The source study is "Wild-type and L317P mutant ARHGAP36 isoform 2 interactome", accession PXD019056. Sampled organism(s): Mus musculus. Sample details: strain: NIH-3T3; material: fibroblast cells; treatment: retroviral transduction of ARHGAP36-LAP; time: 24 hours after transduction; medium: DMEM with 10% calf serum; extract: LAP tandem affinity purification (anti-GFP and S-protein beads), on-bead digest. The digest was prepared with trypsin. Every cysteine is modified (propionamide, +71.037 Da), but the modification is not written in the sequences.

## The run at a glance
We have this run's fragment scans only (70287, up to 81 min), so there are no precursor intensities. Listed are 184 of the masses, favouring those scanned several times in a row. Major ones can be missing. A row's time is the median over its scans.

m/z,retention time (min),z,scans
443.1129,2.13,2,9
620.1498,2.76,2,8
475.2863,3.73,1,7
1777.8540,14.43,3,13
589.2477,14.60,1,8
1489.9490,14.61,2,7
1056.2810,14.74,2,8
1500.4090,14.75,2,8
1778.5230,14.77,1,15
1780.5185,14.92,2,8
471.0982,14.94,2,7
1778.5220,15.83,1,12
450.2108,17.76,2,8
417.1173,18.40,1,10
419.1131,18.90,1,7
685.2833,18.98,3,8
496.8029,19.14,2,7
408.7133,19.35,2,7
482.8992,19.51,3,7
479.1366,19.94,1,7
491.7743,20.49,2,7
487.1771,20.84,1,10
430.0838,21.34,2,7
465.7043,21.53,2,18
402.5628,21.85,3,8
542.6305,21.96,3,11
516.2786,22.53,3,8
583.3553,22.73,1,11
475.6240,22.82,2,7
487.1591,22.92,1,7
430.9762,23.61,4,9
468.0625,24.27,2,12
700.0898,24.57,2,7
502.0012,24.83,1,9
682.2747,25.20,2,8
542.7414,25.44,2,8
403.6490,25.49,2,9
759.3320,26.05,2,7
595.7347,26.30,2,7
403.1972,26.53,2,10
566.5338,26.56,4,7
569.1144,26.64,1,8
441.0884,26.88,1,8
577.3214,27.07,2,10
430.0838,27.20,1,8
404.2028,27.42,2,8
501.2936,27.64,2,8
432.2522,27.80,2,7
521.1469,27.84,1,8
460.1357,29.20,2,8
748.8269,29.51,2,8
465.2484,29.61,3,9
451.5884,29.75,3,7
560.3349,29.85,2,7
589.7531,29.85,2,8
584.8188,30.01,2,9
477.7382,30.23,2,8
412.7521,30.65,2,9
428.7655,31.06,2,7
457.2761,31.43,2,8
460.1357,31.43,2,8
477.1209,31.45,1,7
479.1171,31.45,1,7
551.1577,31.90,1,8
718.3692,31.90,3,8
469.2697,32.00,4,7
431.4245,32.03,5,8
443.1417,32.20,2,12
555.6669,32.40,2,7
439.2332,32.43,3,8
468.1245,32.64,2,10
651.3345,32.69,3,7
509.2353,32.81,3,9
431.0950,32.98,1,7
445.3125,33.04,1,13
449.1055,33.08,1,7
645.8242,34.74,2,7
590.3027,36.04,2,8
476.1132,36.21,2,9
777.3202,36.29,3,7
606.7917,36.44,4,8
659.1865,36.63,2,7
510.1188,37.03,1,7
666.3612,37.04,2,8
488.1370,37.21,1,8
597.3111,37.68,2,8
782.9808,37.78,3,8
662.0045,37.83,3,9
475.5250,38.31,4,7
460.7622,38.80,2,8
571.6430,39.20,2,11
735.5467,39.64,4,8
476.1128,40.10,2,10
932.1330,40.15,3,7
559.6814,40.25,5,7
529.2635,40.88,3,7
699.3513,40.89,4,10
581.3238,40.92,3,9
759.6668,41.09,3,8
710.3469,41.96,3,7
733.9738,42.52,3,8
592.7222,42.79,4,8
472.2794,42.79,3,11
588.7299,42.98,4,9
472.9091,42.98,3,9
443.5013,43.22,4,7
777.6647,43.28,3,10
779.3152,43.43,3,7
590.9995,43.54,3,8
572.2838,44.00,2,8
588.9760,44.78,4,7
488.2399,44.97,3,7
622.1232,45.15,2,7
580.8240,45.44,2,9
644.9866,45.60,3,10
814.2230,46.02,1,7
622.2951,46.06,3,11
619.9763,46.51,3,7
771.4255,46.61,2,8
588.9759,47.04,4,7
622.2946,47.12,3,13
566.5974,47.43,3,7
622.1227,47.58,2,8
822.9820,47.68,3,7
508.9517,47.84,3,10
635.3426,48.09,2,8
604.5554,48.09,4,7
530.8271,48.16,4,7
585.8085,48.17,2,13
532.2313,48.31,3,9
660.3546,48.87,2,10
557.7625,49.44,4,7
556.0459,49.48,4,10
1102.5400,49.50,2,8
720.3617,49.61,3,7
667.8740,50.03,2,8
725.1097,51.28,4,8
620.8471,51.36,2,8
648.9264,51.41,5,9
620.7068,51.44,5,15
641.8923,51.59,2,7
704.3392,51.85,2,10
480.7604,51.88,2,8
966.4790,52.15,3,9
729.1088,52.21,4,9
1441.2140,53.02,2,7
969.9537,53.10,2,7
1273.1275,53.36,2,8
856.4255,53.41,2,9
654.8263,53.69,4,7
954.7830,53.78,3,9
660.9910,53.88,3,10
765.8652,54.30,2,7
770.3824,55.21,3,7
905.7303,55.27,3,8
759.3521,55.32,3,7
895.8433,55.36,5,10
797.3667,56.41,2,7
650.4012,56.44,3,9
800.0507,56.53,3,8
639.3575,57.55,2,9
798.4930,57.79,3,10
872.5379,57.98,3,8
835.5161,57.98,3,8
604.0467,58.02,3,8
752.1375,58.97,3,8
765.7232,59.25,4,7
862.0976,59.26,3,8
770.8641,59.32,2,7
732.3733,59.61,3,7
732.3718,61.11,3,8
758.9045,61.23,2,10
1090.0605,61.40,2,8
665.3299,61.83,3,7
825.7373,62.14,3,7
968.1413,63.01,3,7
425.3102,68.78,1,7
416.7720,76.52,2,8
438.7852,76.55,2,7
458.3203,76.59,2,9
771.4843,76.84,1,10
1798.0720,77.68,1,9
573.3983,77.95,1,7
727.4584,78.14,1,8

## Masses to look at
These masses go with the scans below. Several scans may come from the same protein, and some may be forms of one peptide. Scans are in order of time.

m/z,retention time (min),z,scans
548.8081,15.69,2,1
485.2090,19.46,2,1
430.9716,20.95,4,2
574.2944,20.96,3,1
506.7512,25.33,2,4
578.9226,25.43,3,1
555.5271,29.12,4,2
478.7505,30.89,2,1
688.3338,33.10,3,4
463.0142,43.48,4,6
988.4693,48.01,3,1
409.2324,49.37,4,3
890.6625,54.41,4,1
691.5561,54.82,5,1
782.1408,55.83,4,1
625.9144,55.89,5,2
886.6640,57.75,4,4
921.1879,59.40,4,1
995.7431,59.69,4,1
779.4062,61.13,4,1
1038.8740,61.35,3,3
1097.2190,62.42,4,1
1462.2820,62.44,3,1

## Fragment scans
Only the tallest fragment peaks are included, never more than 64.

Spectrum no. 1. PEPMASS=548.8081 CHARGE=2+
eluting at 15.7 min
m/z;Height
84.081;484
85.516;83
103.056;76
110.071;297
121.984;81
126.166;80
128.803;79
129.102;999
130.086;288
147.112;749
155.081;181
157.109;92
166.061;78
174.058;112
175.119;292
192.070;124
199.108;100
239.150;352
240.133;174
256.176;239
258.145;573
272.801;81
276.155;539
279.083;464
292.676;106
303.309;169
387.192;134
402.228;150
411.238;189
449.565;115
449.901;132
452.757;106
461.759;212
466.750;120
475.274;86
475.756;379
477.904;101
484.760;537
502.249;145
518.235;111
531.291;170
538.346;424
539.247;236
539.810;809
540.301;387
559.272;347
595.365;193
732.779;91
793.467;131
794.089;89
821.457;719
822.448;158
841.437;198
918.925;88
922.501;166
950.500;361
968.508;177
Top candidate: VRGPKGPEEK
P(correct): 99%
From: Heterogeneous nuclear ribonucleoprotein U (Hnrnpu, Q8VEK3)
Peak annotations: {"imm(K-NH3)": 84.081, "y1-H2O": 129.102, "y1-NH3": 130.086, "y1": 147.112, "int. GP": 155.081, "b2-NH3": 239.150, "b2": 256.176, "y2-H2O": 258.145, "y2": 276.155, "y3-H2O": 387.192, "b8-H2O 2+": 402.228, "b8 2+": 411.238, "b9-H2O 2+": 466.750, "b9 2+": 475.756, "y4": 502.249, "b5": 538.346, "precursor-NH3 2+": 540.301, "y5": 559.272, "b6": 595.365, "a8": 793.467, "b8": 821.457, "y8": 841.437, "a9": 922.501, "b9": 950.500}

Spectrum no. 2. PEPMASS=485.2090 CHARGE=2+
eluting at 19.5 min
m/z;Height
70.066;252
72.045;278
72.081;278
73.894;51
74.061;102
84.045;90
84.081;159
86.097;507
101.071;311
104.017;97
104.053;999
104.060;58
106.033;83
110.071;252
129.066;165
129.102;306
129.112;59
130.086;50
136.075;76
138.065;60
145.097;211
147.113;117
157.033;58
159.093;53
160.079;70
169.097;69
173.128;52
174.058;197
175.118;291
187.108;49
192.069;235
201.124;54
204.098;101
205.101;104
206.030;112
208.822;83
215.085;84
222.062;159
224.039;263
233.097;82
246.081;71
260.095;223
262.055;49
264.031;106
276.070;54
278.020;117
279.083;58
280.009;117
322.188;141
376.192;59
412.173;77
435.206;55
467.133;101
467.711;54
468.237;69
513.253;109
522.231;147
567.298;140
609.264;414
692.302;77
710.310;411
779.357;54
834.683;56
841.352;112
Top candidate: GAMTSSMER
P(correct): 99%
From: Myelin expression factor 2 (Myef2, Q8C854)
Peak annotations: {"imm(T)": 74.061, "imm(E-H2O)": 84.045, "a2": 101.071, "imm(M)": 104.053, "b2": 129.066, "imm(R)": 129.112, "y1": 175.118, "y7-H2O 2+": 412.173, "y3": 435.206, "y4": 522.231, "y5": 609.264, "y6-H2O": 692.302, "y6": 710.310, "y7": 841.352}

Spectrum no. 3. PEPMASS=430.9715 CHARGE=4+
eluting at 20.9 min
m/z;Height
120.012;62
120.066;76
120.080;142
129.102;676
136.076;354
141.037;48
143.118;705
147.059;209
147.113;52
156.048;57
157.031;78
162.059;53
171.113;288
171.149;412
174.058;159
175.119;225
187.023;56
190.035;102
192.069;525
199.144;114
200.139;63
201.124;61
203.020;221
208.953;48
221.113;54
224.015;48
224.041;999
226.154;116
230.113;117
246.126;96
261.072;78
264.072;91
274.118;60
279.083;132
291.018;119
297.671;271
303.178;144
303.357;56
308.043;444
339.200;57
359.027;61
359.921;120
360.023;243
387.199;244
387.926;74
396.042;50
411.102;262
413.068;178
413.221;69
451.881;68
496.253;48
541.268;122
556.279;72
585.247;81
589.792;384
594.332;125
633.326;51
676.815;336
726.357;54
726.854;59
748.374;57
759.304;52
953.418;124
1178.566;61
Top candidate: AVVVCPKDEDYKQR
P(correct): 99%
From: Heterogeneous nuclear ribonucleoprotein U (Hnrnpu, Q8VEK3)
Peak annotations: {"imm(Y)": 136.076, "a2": 143.118, "b2": 171.113, "y1": 175.119, "y4 2+": 297.671, "y2": 303.178, "y8 2+": 541.268, "int. PKDED": 585.247, "y9 2+": 589.792, "y4": 594.332, "y10 2+": 676.815, "y11 2+": 726.357, "y11 2+ 13C": 726.854, "y7": 953.418, "y9": 1178.566}

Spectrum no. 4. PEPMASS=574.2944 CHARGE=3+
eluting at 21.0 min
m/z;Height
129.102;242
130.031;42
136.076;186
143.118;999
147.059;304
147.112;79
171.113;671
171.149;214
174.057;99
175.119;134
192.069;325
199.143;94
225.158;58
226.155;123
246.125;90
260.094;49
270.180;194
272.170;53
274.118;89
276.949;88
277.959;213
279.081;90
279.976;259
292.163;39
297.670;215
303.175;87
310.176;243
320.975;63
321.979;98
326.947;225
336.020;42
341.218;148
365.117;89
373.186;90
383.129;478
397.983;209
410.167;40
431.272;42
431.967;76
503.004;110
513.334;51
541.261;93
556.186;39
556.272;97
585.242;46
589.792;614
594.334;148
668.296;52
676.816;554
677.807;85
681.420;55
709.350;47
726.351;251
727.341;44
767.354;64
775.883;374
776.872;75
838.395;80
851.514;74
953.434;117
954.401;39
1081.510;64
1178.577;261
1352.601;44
Same neutral mass as scan 3, in a different charge state and at about the same time. The peaks in common include that scan's y4, y4 2+, y7, y8 2+, y9, y9 2+, y10 2+ and y11 2+.
Top candidate: AVVVCPKDEDYKQR
P(correct): 99%
From: Heterogeneous nuclear ribonucleoprotein U (Hnrnpu, Q8VEK3)
Peak annotations: {"imm(Y)": 136.076, "a2": 143.118, "b2": 171.113, "int. VV-CO": 171.149, "y1": 175.119, "int. VV": 199.143, "int. PK": 226.155, "b3": 270.180, "int. YK": 292.163, "y4 2+": 297.670, "y2": 303.175, "y3": 431.272, "y8 2+": 541.261, "y9 2+": 589.792, "y4": 594.334, "y10-NH3 2+": 668.296, "y10 2+": 676.816, "y11 2+": 726.351, "y12 2+": 775.883, "y6": 838.395, "y7": 953.434, "y8": 1081.510, "y9": 1178.577}

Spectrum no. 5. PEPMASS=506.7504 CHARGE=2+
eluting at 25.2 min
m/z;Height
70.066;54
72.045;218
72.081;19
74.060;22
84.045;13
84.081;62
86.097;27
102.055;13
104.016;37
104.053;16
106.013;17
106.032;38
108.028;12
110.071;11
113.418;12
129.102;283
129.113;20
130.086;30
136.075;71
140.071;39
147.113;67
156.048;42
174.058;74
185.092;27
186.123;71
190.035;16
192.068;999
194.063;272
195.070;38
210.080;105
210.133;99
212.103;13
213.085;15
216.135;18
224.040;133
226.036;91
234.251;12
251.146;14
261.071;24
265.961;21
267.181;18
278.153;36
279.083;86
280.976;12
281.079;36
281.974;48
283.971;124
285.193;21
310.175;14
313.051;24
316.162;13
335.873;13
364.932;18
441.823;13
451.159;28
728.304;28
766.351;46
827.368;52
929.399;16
Top candidate: GKVCFEMK
P(correct): 90%
From: Heterogeneous nuclear ribonucleoprotein U (Hnrnpu, Q8VEK3)
Peak annotations: {"imm(V)": 72.081, "imm(E-H2O)": 84.045, "imm(K-NH3)": 84.081, "imm(E)": 102.055, "imm(M)": 104.053, "y1-H2O": 129.102, "y1-NH3": 130.086, "y1": 147.113, "b2": 186.123, "b3-H2O": 267.181, "y2": 278.153, "b3": 285.193, "y5": 728.304, "y6": 827.368}

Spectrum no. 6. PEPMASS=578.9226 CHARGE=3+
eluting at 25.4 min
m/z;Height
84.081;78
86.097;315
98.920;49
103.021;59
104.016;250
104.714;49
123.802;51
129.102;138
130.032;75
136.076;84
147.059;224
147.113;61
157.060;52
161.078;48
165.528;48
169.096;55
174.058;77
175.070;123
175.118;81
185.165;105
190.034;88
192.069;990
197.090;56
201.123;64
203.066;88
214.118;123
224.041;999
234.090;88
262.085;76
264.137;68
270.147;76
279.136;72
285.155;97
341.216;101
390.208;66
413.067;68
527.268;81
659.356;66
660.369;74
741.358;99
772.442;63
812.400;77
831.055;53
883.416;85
Top candidate: DSCSCLTAADVHSAGR
P(correct): 90%
From: Tyrosine-protein kinase receptor UFO (Axl, Q00993)
Peak annotations: {"imm(L/I)": 86.097, "a2": 175.070, "y1": 175.118, "b2": 203.066, "y5 2+": 264.137, "y4": 390.208, "y5": 527.268, "y7": 741.358, "y8": 812.400}

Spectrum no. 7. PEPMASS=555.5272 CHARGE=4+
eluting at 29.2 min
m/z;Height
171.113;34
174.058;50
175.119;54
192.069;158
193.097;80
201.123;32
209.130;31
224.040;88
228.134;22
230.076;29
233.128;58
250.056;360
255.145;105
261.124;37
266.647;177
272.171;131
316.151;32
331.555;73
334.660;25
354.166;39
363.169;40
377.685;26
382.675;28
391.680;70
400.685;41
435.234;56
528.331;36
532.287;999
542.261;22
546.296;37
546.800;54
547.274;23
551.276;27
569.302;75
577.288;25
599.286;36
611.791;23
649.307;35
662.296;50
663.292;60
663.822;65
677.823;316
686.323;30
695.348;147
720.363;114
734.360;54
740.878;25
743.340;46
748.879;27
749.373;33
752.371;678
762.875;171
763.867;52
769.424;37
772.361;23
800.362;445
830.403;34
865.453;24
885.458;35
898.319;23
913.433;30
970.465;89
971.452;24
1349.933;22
Top candidate: RGNMPQR(me2)GGGGGSGGIGYPYPR
P(correct): 20%
Not ruled out: R(me2)GNMPQRGGGGGSGGIGYPYPR - 15%
From: Heterogeneous nuclear ribonucleoprotein U (Hnrnpu, Q8VEK3), if the peptide is right
Peak annotations under the best match: {"int. GI": 171.113, "y1": 175.119, "int. GGI": 228.134, "int. YP-CO": 233.128, "y2-NH3": 255.145, "int. YP": 261.124, "y4 2+": 266.647, "y2": 272.171, "y3": 435.234, "y4": 532.287, "precursor-NH3 4+": 551.276, "b12 2+": 577.288, "b13-H2O 2+": 611.791, "b14 2+": 649.307, "b15 2+": 677.823, "y5": 695.348, "b16 2+": 734.360, "y6": 752.371, "b17 2+": 762.875, "y7": 865.453}

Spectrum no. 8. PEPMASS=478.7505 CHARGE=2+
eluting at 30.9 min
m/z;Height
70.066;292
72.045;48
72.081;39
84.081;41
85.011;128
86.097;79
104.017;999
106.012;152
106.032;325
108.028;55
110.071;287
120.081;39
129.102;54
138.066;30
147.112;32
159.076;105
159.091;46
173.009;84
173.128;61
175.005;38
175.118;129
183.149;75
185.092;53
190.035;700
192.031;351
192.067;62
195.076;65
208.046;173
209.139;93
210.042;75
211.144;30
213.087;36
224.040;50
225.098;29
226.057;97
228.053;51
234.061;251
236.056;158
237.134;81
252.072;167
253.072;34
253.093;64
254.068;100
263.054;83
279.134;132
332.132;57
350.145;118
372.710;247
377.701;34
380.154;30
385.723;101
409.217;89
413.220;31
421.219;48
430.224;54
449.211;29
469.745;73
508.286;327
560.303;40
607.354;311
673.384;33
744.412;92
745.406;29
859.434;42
Top candidate: PDHVVYAR
P(correct): 99%
From: Caveolae-associated protein 1 (Cavin1, O54724)
Peak annotations: {"imm(P)": 70.066, "imm(V)": 72.081, "imm(H)": 110.071, "y1": 175.118, "a2": 185.092, "b2-H2O": 195.076, "b2": 213.087, "b3-H2O": 332.132, "b3": 350.145, "y6 2+": 372.710, "y3": 409.217, "y7-H2O 2+": 421.219, "y7 2+": 430.224, "b4": 449.211, "precursor-H2O 2+": 469.745, "y4": 508.286, "y5": 607.354, "y6": 744.412, "y7": 859.434}

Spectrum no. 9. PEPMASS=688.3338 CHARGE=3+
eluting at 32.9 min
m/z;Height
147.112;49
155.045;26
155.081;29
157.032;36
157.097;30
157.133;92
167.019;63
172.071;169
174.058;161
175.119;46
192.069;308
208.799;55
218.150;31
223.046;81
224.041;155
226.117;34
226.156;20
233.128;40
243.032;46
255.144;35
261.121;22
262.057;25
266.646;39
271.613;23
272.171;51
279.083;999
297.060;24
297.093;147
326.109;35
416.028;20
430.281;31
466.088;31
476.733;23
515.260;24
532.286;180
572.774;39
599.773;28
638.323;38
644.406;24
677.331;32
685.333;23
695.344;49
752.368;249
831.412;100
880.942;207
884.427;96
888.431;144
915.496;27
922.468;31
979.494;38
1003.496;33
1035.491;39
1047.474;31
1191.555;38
Top candidate: GNMPQR(me2)GGGGGSGGIGYPYPR
P(correct): 75%
From: Heterogeneous nuclear ribonucleoprotein U (Hnrnpu, Q8VEK3), if the peptide is right
Peak annotations: {"b2-NH3": 155.045, "b2": 172.071, "y1": 175.119, "y2-NH3": 255.144, "y4 2+": 266.646, "y2": 272.171, "y4-NH3": 515.260, "y4": 532.286, "b14 2+": 599.773, "y5": 695.344, "y6": 752.368, "y18 2+": 880.942, "y8": 922.468, "y9": 979.494, "y20 2+": 1003.496}

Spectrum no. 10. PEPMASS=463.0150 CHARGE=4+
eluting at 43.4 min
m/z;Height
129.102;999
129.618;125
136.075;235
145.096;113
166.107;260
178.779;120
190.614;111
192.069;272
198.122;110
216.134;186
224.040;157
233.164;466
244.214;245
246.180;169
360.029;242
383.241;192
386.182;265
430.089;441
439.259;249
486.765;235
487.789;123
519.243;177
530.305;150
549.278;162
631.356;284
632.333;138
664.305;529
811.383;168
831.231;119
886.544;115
Top candidate: SKTAVYKVPPFTFHVK
P(correct): 90%
From: Caveolae-associated protein 1 (Cavin1, O54724)
Peak annotations: {"y1-H2O": 129.102, "imm(Y)": 136.075, "b2-H2O": 198.122, "b2": 216.134, "y2": 246.180, "y3": 383.241, "int. TFH": 386.182, "b8 2+": 439.259, "y8 2+": 486.765, "b9 2+": 487.789, "y4": 530.305, "y5": 631.356, "b6-H2O": 632.333}

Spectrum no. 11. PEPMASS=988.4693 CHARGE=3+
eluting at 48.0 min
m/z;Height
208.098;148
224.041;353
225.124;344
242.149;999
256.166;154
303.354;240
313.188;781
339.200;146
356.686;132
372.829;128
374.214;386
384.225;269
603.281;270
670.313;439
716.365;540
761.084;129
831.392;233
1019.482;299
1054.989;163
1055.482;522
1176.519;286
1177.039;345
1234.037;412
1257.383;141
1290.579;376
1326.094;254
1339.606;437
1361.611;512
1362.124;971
Top candidate: LQAALDNEAGGRPAMEPGN(-nh3)GSLDLGGDAAGR
P(correct): 35%
From: Heterogeneous nuclear ribonucleoprotein U (Hnrnpu, Q8VEK3), if the peptide is right
Peak annotations: {"b2-NH3": 225.124, "b2": 242.149, "int. AAL": 256.166, "b3": 313.188, "y4": 374.214, "b4": 384.225, "y7": 603.281, "y15 2+": 670.313, "y8": 716.365, "y9": 831.392, "y22 2+": 1019.482, "y23 2+": 1054.989, "y25 2+": 1176.519, "y26 2+": 1234.037, "y27 2+": 1290.579, "y28 2+": 1326.094, "y15": 1339.606, "y29 2+": 1361.611, "y29 2+ 13C": 1362.124}

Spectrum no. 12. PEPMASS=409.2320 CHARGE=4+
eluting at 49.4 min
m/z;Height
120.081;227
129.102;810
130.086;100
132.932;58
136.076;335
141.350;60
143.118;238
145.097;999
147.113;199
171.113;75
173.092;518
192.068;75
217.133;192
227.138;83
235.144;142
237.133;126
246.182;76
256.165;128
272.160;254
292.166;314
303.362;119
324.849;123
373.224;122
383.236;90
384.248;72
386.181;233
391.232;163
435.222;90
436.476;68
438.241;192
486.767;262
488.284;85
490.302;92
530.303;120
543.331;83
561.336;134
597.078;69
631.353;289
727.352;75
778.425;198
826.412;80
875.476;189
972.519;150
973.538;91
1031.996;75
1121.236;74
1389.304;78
Against scan 10, the neutral mass is about 215.13 Da lighter. Recurring here: scan 10's y2, y3, y4, y5 and y8 2+.
Top candidate: TAVYKVPPFTFHVK
P(correct): 99%
From: Caveolae-associated protein 1 (Cavin1, O54724)
Peak annotations: {"imm(F)": 120.081, "y1-H2O": 129.102, "y1-NH3": 130.086, "imm(Y)": 136.076, "int. AV-CO": 143.118, "a2": 145.097, "y1": 147.113, "int. AV": 171.113, "b2": 173.092, "int. HV": 237.133, "y2": 246.182, "b3": 272.160, "int. YK": 292.166, "y8 3+": 324.849, "y3": 383.236, "int. TFH": 386.181, "int. VYK": 391.232, "b4": 435.222, "y7 2+": 438.241, "y8 2+": 486.767, "int. YKVP": 488.284, "int. VYKV": 490.302, "y4": 530.303, "y5": 631.353, "int. PPFTFH": 727.352, "y6": 778.425, "y7": 875.476, "y8": 972.519}

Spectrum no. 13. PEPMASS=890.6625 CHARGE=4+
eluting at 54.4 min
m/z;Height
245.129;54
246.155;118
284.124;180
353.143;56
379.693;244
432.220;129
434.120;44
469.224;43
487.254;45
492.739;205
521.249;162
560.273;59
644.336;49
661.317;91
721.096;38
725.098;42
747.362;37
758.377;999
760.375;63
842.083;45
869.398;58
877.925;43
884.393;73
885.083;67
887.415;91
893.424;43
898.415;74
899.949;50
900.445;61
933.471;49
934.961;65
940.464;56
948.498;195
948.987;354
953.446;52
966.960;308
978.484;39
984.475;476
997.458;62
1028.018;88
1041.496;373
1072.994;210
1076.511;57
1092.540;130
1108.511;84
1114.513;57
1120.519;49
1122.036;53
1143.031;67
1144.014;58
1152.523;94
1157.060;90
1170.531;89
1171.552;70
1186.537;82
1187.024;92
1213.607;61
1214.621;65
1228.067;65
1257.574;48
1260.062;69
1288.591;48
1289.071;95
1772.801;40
Top candidate: (ac)-M(ox)EDVTLHIVERPYSGFPDASSEGPEPTQGEAR
P(correct): 99%
From: Caveolae-associated protein 1 (Cavin1, O54724)
Peak annotations: {"int. FP": 245.129, "y2": 246.155, "int. PDA": 284.124, "y7 2+": 379.693, "y4": 432.220, "b3": 434.120, "y9 2+": 492.739, "y10 2+": 521.249, "y5": 560.273, "y6": 661.317, "y7": 758.377, "y8-H2O": 869.398, "b7": 884.393, "y8": 887.415, "b15 2+": 893.424, "b16 2+": 966.960, "y9": 984.475, "b8": 997.458, "y10": 1041.496, "b18 2+": 1072.994, "b19 2+": 1108.511, "b20-H2O 2+": 1143.031, "y11-H2O": 1152.523, "y11": 1170.531, "b21-H2O 2+": 1186.537, "b21-NH3 2+": 1187.024, "y12": 1257.574, "b22 2+": 1260.062, "b23 2+": 1288.591}

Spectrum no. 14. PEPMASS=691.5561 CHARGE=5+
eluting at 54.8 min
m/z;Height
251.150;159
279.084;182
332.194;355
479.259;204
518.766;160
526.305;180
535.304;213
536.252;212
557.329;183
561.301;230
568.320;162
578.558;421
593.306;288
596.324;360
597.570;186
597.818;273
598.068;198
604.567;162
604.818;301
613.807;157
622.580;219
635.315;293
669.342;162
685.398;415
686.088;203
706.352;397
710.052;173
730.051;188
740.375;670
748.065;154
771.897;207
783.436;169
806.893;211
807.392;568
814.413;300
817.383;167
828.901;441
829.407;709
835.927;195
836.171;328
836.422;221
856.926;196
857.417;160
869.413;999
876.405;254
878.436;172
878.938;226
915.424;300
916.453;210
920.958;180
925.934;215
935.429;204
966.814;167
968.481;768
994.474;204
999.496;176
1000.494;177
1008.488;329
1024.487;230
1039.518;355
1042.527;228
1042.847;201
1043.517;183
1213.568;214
Top candidate: ISKEVLADRPLFPHVLCHNCAVEFNFGQK
P(correct): 99%
From: Heterogeneous nuclear ribonucleoprotein U (Hnrnpu, Q8VEK3)
Peak annotations: {"y3": 332.194, "y4": 479.259, "b14 3+": 535.304, "b5": 557.329, "b15 3+": 568.320, "y5": 593.306, "b12 2+": 685.398, "y6": 740.375, "y7": 869.413, "y14 2+": 876.405, "y15 2+": 925.934, "y8": 968.481, "y16 2+": 994.474, "y25 3+": 999.496, "y9": 1039.518, "y26 3+": 1042.527, "y10": 1213.568}

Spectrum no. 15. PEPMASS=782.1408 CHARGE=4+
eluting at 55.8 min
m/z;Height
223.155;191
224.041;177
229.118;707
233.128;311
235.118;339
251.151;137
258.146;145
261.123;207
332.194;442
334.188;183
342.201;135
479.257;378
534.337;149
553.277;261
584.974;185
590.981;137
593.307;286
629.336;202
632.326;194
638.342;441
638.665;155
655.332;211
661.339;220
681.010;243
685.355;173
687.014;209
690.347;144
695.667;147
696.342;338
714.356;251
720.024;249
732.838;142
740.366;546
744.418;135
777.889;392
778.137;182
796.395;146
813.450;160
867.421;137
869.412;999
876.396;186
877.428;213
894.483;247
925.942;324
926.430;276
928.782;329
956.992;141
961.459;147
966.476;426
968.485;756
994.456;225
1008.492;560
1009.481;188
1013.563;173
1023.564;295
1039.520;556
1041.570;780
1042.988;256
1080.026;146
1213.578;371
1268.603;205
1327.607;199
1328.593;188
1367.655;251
Compared with scan 14, this peptide measures about 328.21 Da lighter. Shared peaks include that scan's y6, y7, y8, y9, y10, y14 2+, y15 2+ and y16 2+. Moved by the same mass: that scan's b5 to 229.118 (b2 here).
Top candidate: EVLADRPLFPHVLCHNCAVEFNFGQK
P(correct): 99%
From: Heterogeneous nuclear ribonucleoprotein U (Hnrnpu, Q8VEK3)
Peak annotations: {"b2": 229.118, "int. PH": 235.118, "y2-NH3": 258.146, "y3": 332.194, "int. PHV": 334.188, "b3": 342.201, "y4": 479.257, "y5": 593.307, "b11-H2O 2+": 629.336, "b11 2+": 638.342, "y17 3+": 695.667, "b17 3+": 696.342, "b18 3+": 720.024, "y12 2+": 732.838, "y6": 740.366, "b13 2+": 744.418, "precursor-NH3 4+": 777.889, "precursor-NH3 4+ 13C": 778.137, "y7": 869.412, "y14 2+": 876.396, "y15 2+": 925.942, "y23 3+": 928.782, "b16 2+": 956.992, "y24 3+": 966.476, "y8": 968.485, "y16 2+": 994.456, "b9-H2O": 1023.564, "y9": 1039.520, "b9": 1041.570, "y17 2+": 1042.988, "y10": 1213.578, "y11": 1327.607}

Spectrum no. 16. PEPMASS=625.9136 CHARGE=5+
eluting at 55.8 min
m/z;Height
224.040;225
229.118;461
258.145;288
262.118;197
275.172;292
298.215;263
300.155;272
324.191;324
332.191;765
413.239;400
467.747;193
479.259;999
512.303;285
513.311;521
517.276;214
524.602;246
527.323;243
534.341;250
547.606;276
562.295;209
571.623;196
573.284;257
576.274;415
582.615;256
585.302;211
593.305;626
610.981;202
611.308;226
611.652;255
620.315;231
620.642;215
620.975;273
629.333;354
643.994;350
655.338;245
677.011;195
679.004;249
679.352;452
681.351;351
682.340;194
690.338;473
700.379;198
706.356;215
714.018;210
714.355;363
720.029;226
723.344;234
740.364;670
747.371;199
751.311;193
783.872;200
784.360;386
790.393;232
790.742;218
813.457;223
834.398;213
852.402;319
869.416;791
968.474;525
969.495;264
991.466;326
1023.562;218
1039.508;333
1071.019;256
Same neutral mass as scan 15, at another charge and at about the same time. The peaks in common include scan 15's b18 3+, y3, y4, y5, y6, y7, y8 and y9.
Top candidate: EVLADRPLFPHVLCHNCAVEFNFGQK
P(correct): 90%
From: Heterogeneous nuclear ribonucleoprotein U (Hnrnpu, Q8VEK3)
Peak annotations: {"b2": 229.118, "y2-NH3": 258.145, "int. FN": 262.118, "y2": 275.172, "int. LAD": 300.155, "b3-H2O": 324.191, "y3": 332.191, "b4": 413.239, "y4": 479.259, "y5-NH3": 576.274, "y5": 593.305, "b11-H2O 2+": 629.333, "b18 3+": 720.029, "y6-NH3": 723.344, "y6": 740.364, "y7-NH3": 852.402, "y7": 869.416, "y8": 968.474, "b9-H2O": 1023.562, "y9": 1039.508, "b18-NH3 2+": 1071.019}

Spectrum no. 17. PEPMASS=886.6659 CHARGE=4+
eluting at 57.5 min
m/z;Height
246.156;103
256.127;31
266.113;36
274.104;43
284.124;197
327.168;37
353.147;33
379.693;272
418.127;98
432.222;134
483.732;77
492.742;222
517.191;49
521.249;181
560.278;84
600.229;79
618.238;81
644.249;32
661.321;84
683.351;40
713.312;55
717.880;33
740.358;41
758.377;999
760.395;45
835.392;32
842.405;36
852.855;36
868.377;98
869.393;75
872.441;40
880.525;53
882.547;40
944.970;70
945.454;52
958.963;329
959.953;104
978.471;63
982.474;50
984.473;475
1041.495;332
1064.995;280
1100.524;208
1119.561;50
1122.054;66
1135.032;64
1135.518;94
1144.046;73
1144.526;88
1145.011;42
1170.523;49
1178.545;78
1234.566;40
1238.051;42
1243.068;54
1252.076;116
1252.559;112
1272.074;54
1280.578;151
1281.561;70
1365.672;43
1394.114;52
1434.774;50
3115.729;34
Against scan 13, this peptide measures about 15.99 Da lighter. Recurring here: that scan's y6, y7, y7 2+, y9, y9 2+, y10, y10 2+ and y11. Moved by the same mass, divided by the ion's charge: scan 13's b3 to 418.127, b16 2+ to 958.963, b18 2+ to 1064.995, b19 2+ to 1100.524, b22 2+ to 1252.076.
Top candidate: (ac)-MEDVTLHIVERPYSGFPDASSEGPEPTQGEAR
P(correct): 99%
From: Caveolae-associated protein 1 (Cavin1, O54724)
Peak annotations: {"y2": 246.156, "int. DAS": 274.104, "int. PDA": 284.124, "int. PTQ": 327.168, "y7 2+": 379.693, "b3": 418.127, "y4": 432.222, "y9-H2O 2+": 483.732, "y9 2+": 492.742, "b4": 517.191, "y10 2+": 521.249, "y5": 560.278, "b5-H2O": 600.229, "b5": 618.238, "y6": 661.321, "b11 2+": 683.351, "b6-H2O": 713.312, "y7-H2O": 740.358, "y7": 758.377, "b7": 868.377, "b16 2+": 958.963, "y9": 984.473, "y10": 1041.495, "b18 2+": 1064.995, "b19 2+": 1100.524, "b20-H2O 2+": 1135.032, "b20-NH3 2+": 1135.518, "b20 2+": 1144.046, "y11": 1170.523, "b21-H2O 2+": 1178.545, "b22-H2O 2+": 1243.068, "b22 2+": 1252.076, "b23-NH3 2+": 1272.074, "b23 2+": 1280.578, "b11": 1365.672}

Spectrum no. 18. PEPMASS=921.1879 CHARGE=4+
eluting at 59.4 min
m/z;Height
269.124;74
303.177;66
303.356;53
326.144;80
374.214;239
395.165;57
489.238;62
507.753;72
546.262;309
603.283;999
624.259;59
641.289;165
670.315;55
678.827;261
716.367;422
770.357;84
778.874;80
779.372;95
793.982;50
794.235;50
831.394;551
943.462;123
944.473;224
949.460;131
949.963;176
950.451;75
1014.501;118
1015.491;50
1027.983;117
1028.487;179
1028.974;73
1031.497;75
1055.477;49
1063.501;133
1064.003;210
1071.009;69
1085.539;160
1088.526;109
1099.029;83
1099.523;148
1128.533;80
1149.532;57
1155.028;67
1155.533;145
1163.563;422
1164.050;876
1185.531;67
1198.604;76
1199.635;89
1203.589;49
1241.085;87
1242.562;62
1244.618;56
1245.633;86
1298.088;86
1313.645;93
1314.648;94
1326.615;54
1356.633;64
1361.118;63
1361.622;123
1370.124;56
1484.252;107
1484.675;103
Top candidate: ADLMDRLQAALDNEAGGRPAMEPGNGSLDLGGDAAGR
P(correct): 99%
From: Heterogeneous nuclear ribonucleoprotein U (Hnrnpu, Q8VEK3)
Peak annotations: {"int. PGN": 269.124, "y3": 303.177, "int. PGNG": 326.144, "y4": 374.214, "y5": 489.238, "b9 2+": 507.753, "y6": 546.262, "y7": 603.283, "y15-NH3 2+": 670.315, "y15 2+": 678.827, "y8": 716.367, "b14-NH3 2+": 770.357, "b14 2+": 778.874, "b14 2+ 13C": 779.372, "y9": 831.394, "b8": 943.462, "y10": 944.473, "b18 2+": 949.460, "b18 2+ 13C": 949.963, "b9": 1014.501, "y22 2+": 1027.983, "y22 2+ 13C": 1028.487, "y11": 1031.497, "y23 2+": 1063.501, "y23 2+ 13C": 1064.003, "b10": 1085.539, "y12": 1088.526, "b21 2+": 1099.029, "b21 2+ 13C": 1099.523, "b22-NH3 2+": 1155.028, "b22-NH3 2+ 13C": 1155.533, "b22 2+": 1163.563, "y13-NH3": 1185.531, "y26 2+": 1242.562, "b12": 1313.645, "b12 13C": 1314.648, "y15": 1356.633, "b27-NH3 2+": 1361.118, "y29-NH3 2+": 1361.622, "y29 2+": 1370.124}

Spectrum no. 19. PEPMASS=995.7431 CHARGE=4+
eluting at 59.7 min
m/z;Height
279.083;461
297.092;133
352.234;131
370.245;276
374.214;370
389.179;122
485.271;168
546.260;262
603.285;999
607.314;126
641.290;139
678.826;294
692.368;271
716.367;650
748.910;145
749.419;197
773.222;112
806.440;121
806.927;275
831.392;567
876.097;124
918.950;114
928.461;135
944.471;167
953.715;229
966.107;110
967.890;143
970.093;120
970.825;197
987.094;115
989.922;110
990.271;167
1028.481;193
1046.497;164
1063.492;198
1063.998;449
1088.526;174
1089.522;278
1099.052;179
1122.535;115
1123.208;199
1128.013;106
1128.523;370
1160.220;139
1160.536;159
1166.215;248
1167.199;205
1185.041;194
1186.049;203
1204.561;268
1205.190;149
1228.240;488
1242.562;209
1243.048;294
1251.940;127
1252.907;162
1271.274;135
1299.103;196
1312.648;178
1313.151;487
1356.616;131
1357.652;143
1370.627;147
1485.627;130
Against scan 18, this peptide measures about 298.22 Da heavier. Recurring here: scan 18's y7, y8, y9, y10, y12, y15 2+, y23 2+ and y26 2+. Shifted by that mass, divided by the ion's charge: scan 18's b22 2+ to 1312.648 (b25 2+ here).
Top candidate: GLKADLMDRLQAALDNEAGGRPAMEPGNGSLDLGGDAAGR
P(correct): 90%
From: Heterogeneous nuclear ribonucleoprotein U (Hnrnpu, Q8VEK3)
Peak annotations: {"b4-H2O": 352.234, "b4": 370.245, "y4": 374.214, "b5": 485.271, "y6": 546.260, "y7": 603.285, "y15 2+": 678.826, "b13 2+": 692.368, "y8": 716.367, "b14 2+": 748.910, "b15 2+": 806.440, "y9": 831.392, "b17-H2O 2+": 918.950, "y10": 944.471, "y23 2+": 1063.492, "y23 2+ 13C": 1063.998, "y12": 1088.526, "y24 2+": 1128.013, "y25 2+": 1185.041, "y26 2+": 1242.562, "y27 2+": 1299.103, "b25 2+": 1312.648, "b25 2+ 13C": 1313.151}

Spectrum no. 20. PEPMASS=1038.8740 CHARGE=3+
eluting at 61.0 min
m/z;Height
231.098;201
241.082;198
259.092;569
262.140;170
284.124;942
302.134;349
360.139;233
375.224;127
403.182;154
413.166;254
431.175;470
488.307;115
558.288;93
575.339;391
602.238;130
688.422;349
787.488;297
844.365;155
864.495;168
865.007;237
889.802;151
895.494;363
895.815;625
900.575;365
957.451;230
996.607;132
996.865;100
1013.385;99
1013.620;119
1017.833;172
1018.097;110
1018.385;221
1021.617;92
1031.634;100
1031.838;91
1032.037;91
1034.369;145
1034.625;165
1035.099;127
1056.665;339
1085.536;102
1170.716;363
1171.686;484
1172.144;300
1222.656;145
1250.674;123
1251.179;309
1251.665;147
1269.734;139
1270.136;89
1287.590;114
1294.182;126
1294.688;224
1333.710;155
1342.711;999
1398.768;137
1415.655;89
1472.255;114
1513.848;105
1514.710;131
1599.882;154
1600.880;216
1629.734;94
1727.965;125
Top candidate: ATEEPSGTGSDELIKSDQVNGVLVLSLLDK
P(correct): 99%
From: Caveolae-associated protein 1 (Cavin1, O54724)
Peak annotations: {"int. TE": 231.098, "int. EE-H2O": 241.082, "int. EE": 259.092, "y2": 262.140, "b3-H2O": 284.124, "b3": 302.134, "int. TEE": 360.139, "y3": 375.224, "a4": 403.182, "b4-H2O": 413.166, "b4": 431.175, "y4": 488.307, "y5": 575.339, "y6": 688.422, "y7": 787.488, "y16 2+": 864.495, "y8": 900.575, "y10": 1056.665, "y11": 1170.716, "y24 2+": 1250.674, "y24 2+ 13C": 1251.179, "y25 2+": 1294.182, "y25 2+ 13C": 1294.688, "y26-H2O 2+": 1333.710, "y26 2+": 1342.711, "y15": 1599.882, "y15 13C": 1600.880, "y16": 1727.965}

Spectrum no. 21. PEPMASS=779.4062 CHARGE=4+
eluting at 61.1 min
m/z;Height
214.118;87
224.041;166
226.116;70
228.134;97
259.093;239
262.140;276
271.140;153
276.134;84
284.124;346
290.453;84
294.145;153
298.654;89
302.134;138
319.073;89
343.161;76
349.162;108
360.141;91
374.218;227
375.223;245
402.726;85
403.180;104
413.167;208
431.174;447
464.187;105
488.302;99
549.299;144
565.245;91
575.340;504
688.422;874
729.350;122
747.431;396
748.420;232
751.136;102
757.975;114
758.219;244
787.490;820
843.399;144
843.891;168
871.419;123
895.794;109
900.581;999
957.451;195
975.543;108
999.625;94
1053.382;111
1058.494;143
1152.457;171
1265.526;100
Same neutral mass as scan 20, at another charge and at about the same time. Recurring here: that scan's b4, y2, y3, y4, y5, y6, y7 and y8.
Top candidate: ATEEPSGTGSDELIKSDQVNGVLVLSLLDK
P(correct): 90%
From: Caveolae-associated protein 1 (Cavin1, O54724)
Peak annotations: {"int. VN": 214.118, "int. QV": 228.134, "int. EE": 259.093, "y2": 262.140, "int. VNG": 271.140, "b3-H2O": 284.124, "b3": 302.134, "int. DQV": 343.161, "int. TEE": 360.141, "y3": 375.223, "a4": 403.180, "b4-H2O": 413.167, "b4": 431.174, "y4": 488.302, "y5": 575.340, "y6": 688.422, "y14-NH3 2+": 748.420, "y7": 787.490, "y8": 900.581, "b21 2+": 1058.494}

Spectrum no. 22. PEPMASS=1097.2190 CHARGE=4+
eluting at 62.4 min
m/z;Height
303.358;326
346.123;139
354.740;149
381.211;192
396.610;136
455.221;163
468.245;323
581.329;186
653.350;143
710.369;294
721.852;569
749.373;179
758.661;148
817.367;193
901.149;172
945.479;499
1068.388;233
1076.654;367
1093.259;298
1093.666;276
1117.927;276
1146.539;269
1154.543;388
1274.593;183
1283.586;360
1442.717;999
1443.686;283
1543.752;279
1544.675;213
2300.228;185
Top candidate: TCNCETEDYGEKFDENDVITCFANFETDEVELSYAK with an M+1 precursor
P(correct): 60%
From: Heterogeneous nuclear ribonucleoprotein U (Hnrnpu, Q8VEK3), if the peptide is right
Peak annotations: {"int. TED": 346.123, "y3": 381.211, "y4": 468.245, "y5": 581.329, "y6": 710.369, "b17 2+": 1068.388, "b18 2+": 1117.927, "y10": 1154.543, "y11": 1283.586}

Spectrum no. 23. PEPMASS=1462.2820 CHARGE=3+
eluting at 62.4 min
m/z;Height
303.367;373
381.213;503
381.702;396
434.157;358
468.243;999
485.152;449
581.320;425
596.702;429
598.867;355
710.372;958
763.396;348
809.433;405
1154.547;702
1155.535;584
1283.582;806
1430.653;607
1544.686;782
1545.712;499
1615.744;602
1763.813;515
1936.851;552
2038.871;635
Top candidate: TCNCETEDYGEKFDENDVITCFANFETDEVELSYAK
P(correct): 90%
From: Heterogeneous nuclear ribonucleoprotein U (Hnrnpu, Q8VEK3)
Peak annotations: {"y3": 381.213, "y4": 468.243, "y5": 581.320, "y6": 710.372, "y7": 809.433, "y10": 1154.547, "y11": 1283.582, "y12": 1430.653, "y13": 1544.686, "y14": 1615.744, "y16": 1936.851}

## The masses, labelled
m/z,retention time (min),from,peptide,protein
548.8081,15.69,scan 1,VRGPKGPEEK,Hnrnpu
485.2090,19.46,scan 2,GAMTSSMER,Myef2
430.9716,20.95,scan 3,AVVVCPKDEDYKQR,Hnrnpu
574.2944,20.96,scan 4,AVVVCPKDEDYKQR,Hnrnpu
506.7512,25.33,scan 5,GKVCFEMK,Hnrnpu
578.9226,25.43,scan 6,DSCSCLTAADVHSAGR,Axl
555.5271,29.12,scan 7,RGNMPQR(me2)GGGGGSGGIGYPYPR (only a guess),"Hnrnpu, if the peptide is right"
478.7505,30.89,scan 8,PDHVVYAR,Cavin1
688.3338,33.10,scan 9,GNMPQR(me2)GGGGGSGGIGYPYPR (uncertain),"Hnrnpu, if the peptide is right"
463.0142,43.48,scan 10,SKTAVYKVPPFTFHVK,Cavin1
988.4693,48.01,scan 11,LQAALDNEAGGRPAMEPGN(-nh3)GSLDLGGDAAGR (only a guess),"Hnrnpu, if the peptide is right"
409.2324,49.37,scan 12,TAVYKVPPFTFHVK,Cavin1
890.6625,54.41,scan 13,(ac)-M(ox)EDVTLHIVERPYSGFPDASSEGPEPTQGEAR,Cavin1
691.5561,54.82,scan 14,ISKEVLADRPLFPHVLCHNCAVEFNFGQK,Hnrnpu
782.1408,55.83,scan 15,EVLADRPLFPHVLCHNCAVEFNFGQK,Hnrnpu
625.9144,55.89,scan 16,EVLADRPLFPHVLCHNCAVEFNFGQK,Hnrnpu
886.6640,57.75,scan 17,(ac)-MEDVTLHIVERPYSGFPDASSEGPEPTQGEAR,Cavin1
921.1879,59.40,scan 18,ADLMDRLQAALDNEAGGRPAMEPGNGSLDLGGDAAGR,Hnrnpu
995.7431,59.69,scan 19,GLKADLMDRLQAALDNEAGGRPAMEPGNGSLDLGGDAAGR,Hnrnpu
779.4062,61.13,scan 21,ATEEPSGTGSDELIKSDQVNGVLVLSLLDK,Cavin1
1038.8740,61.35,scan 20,ATEEPSGTGSDELIKSDQVNGVLVLSLLDK,Cavin1
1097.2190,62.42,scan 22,TCNCETEDYGEKFDENDVITCFANFETDEVELSYAK with an M+1 precursor (uncertain),"Hnrnpu, if the peptide is right"
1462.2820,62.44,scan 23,TCNCETEDYGEKFDENDVITCFANFETDEVELSYAK,Hnrnpu

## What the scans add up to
- Scans 1, 3, 4, 5, 14, 15, 16, 18, 19 and 23: 8 peptides of Heterogeneous nuclear ribonucleoprotein U (Hnrnpu, Q8VEK3). These scans cover residues 29-68, 308-315, 364-399, 410-438, 461-470 and 579-592 of its 800 residues. Scans 7, 9, 11 and 22 may belong here too.
- Scans 8, 10, 12, 13, 17, 20 and 21: 5 peptides of Caveolae-associated protein 1 (Cavin1, O54724). These scans cover residues 1-62 and 305-328 of its 392 residues.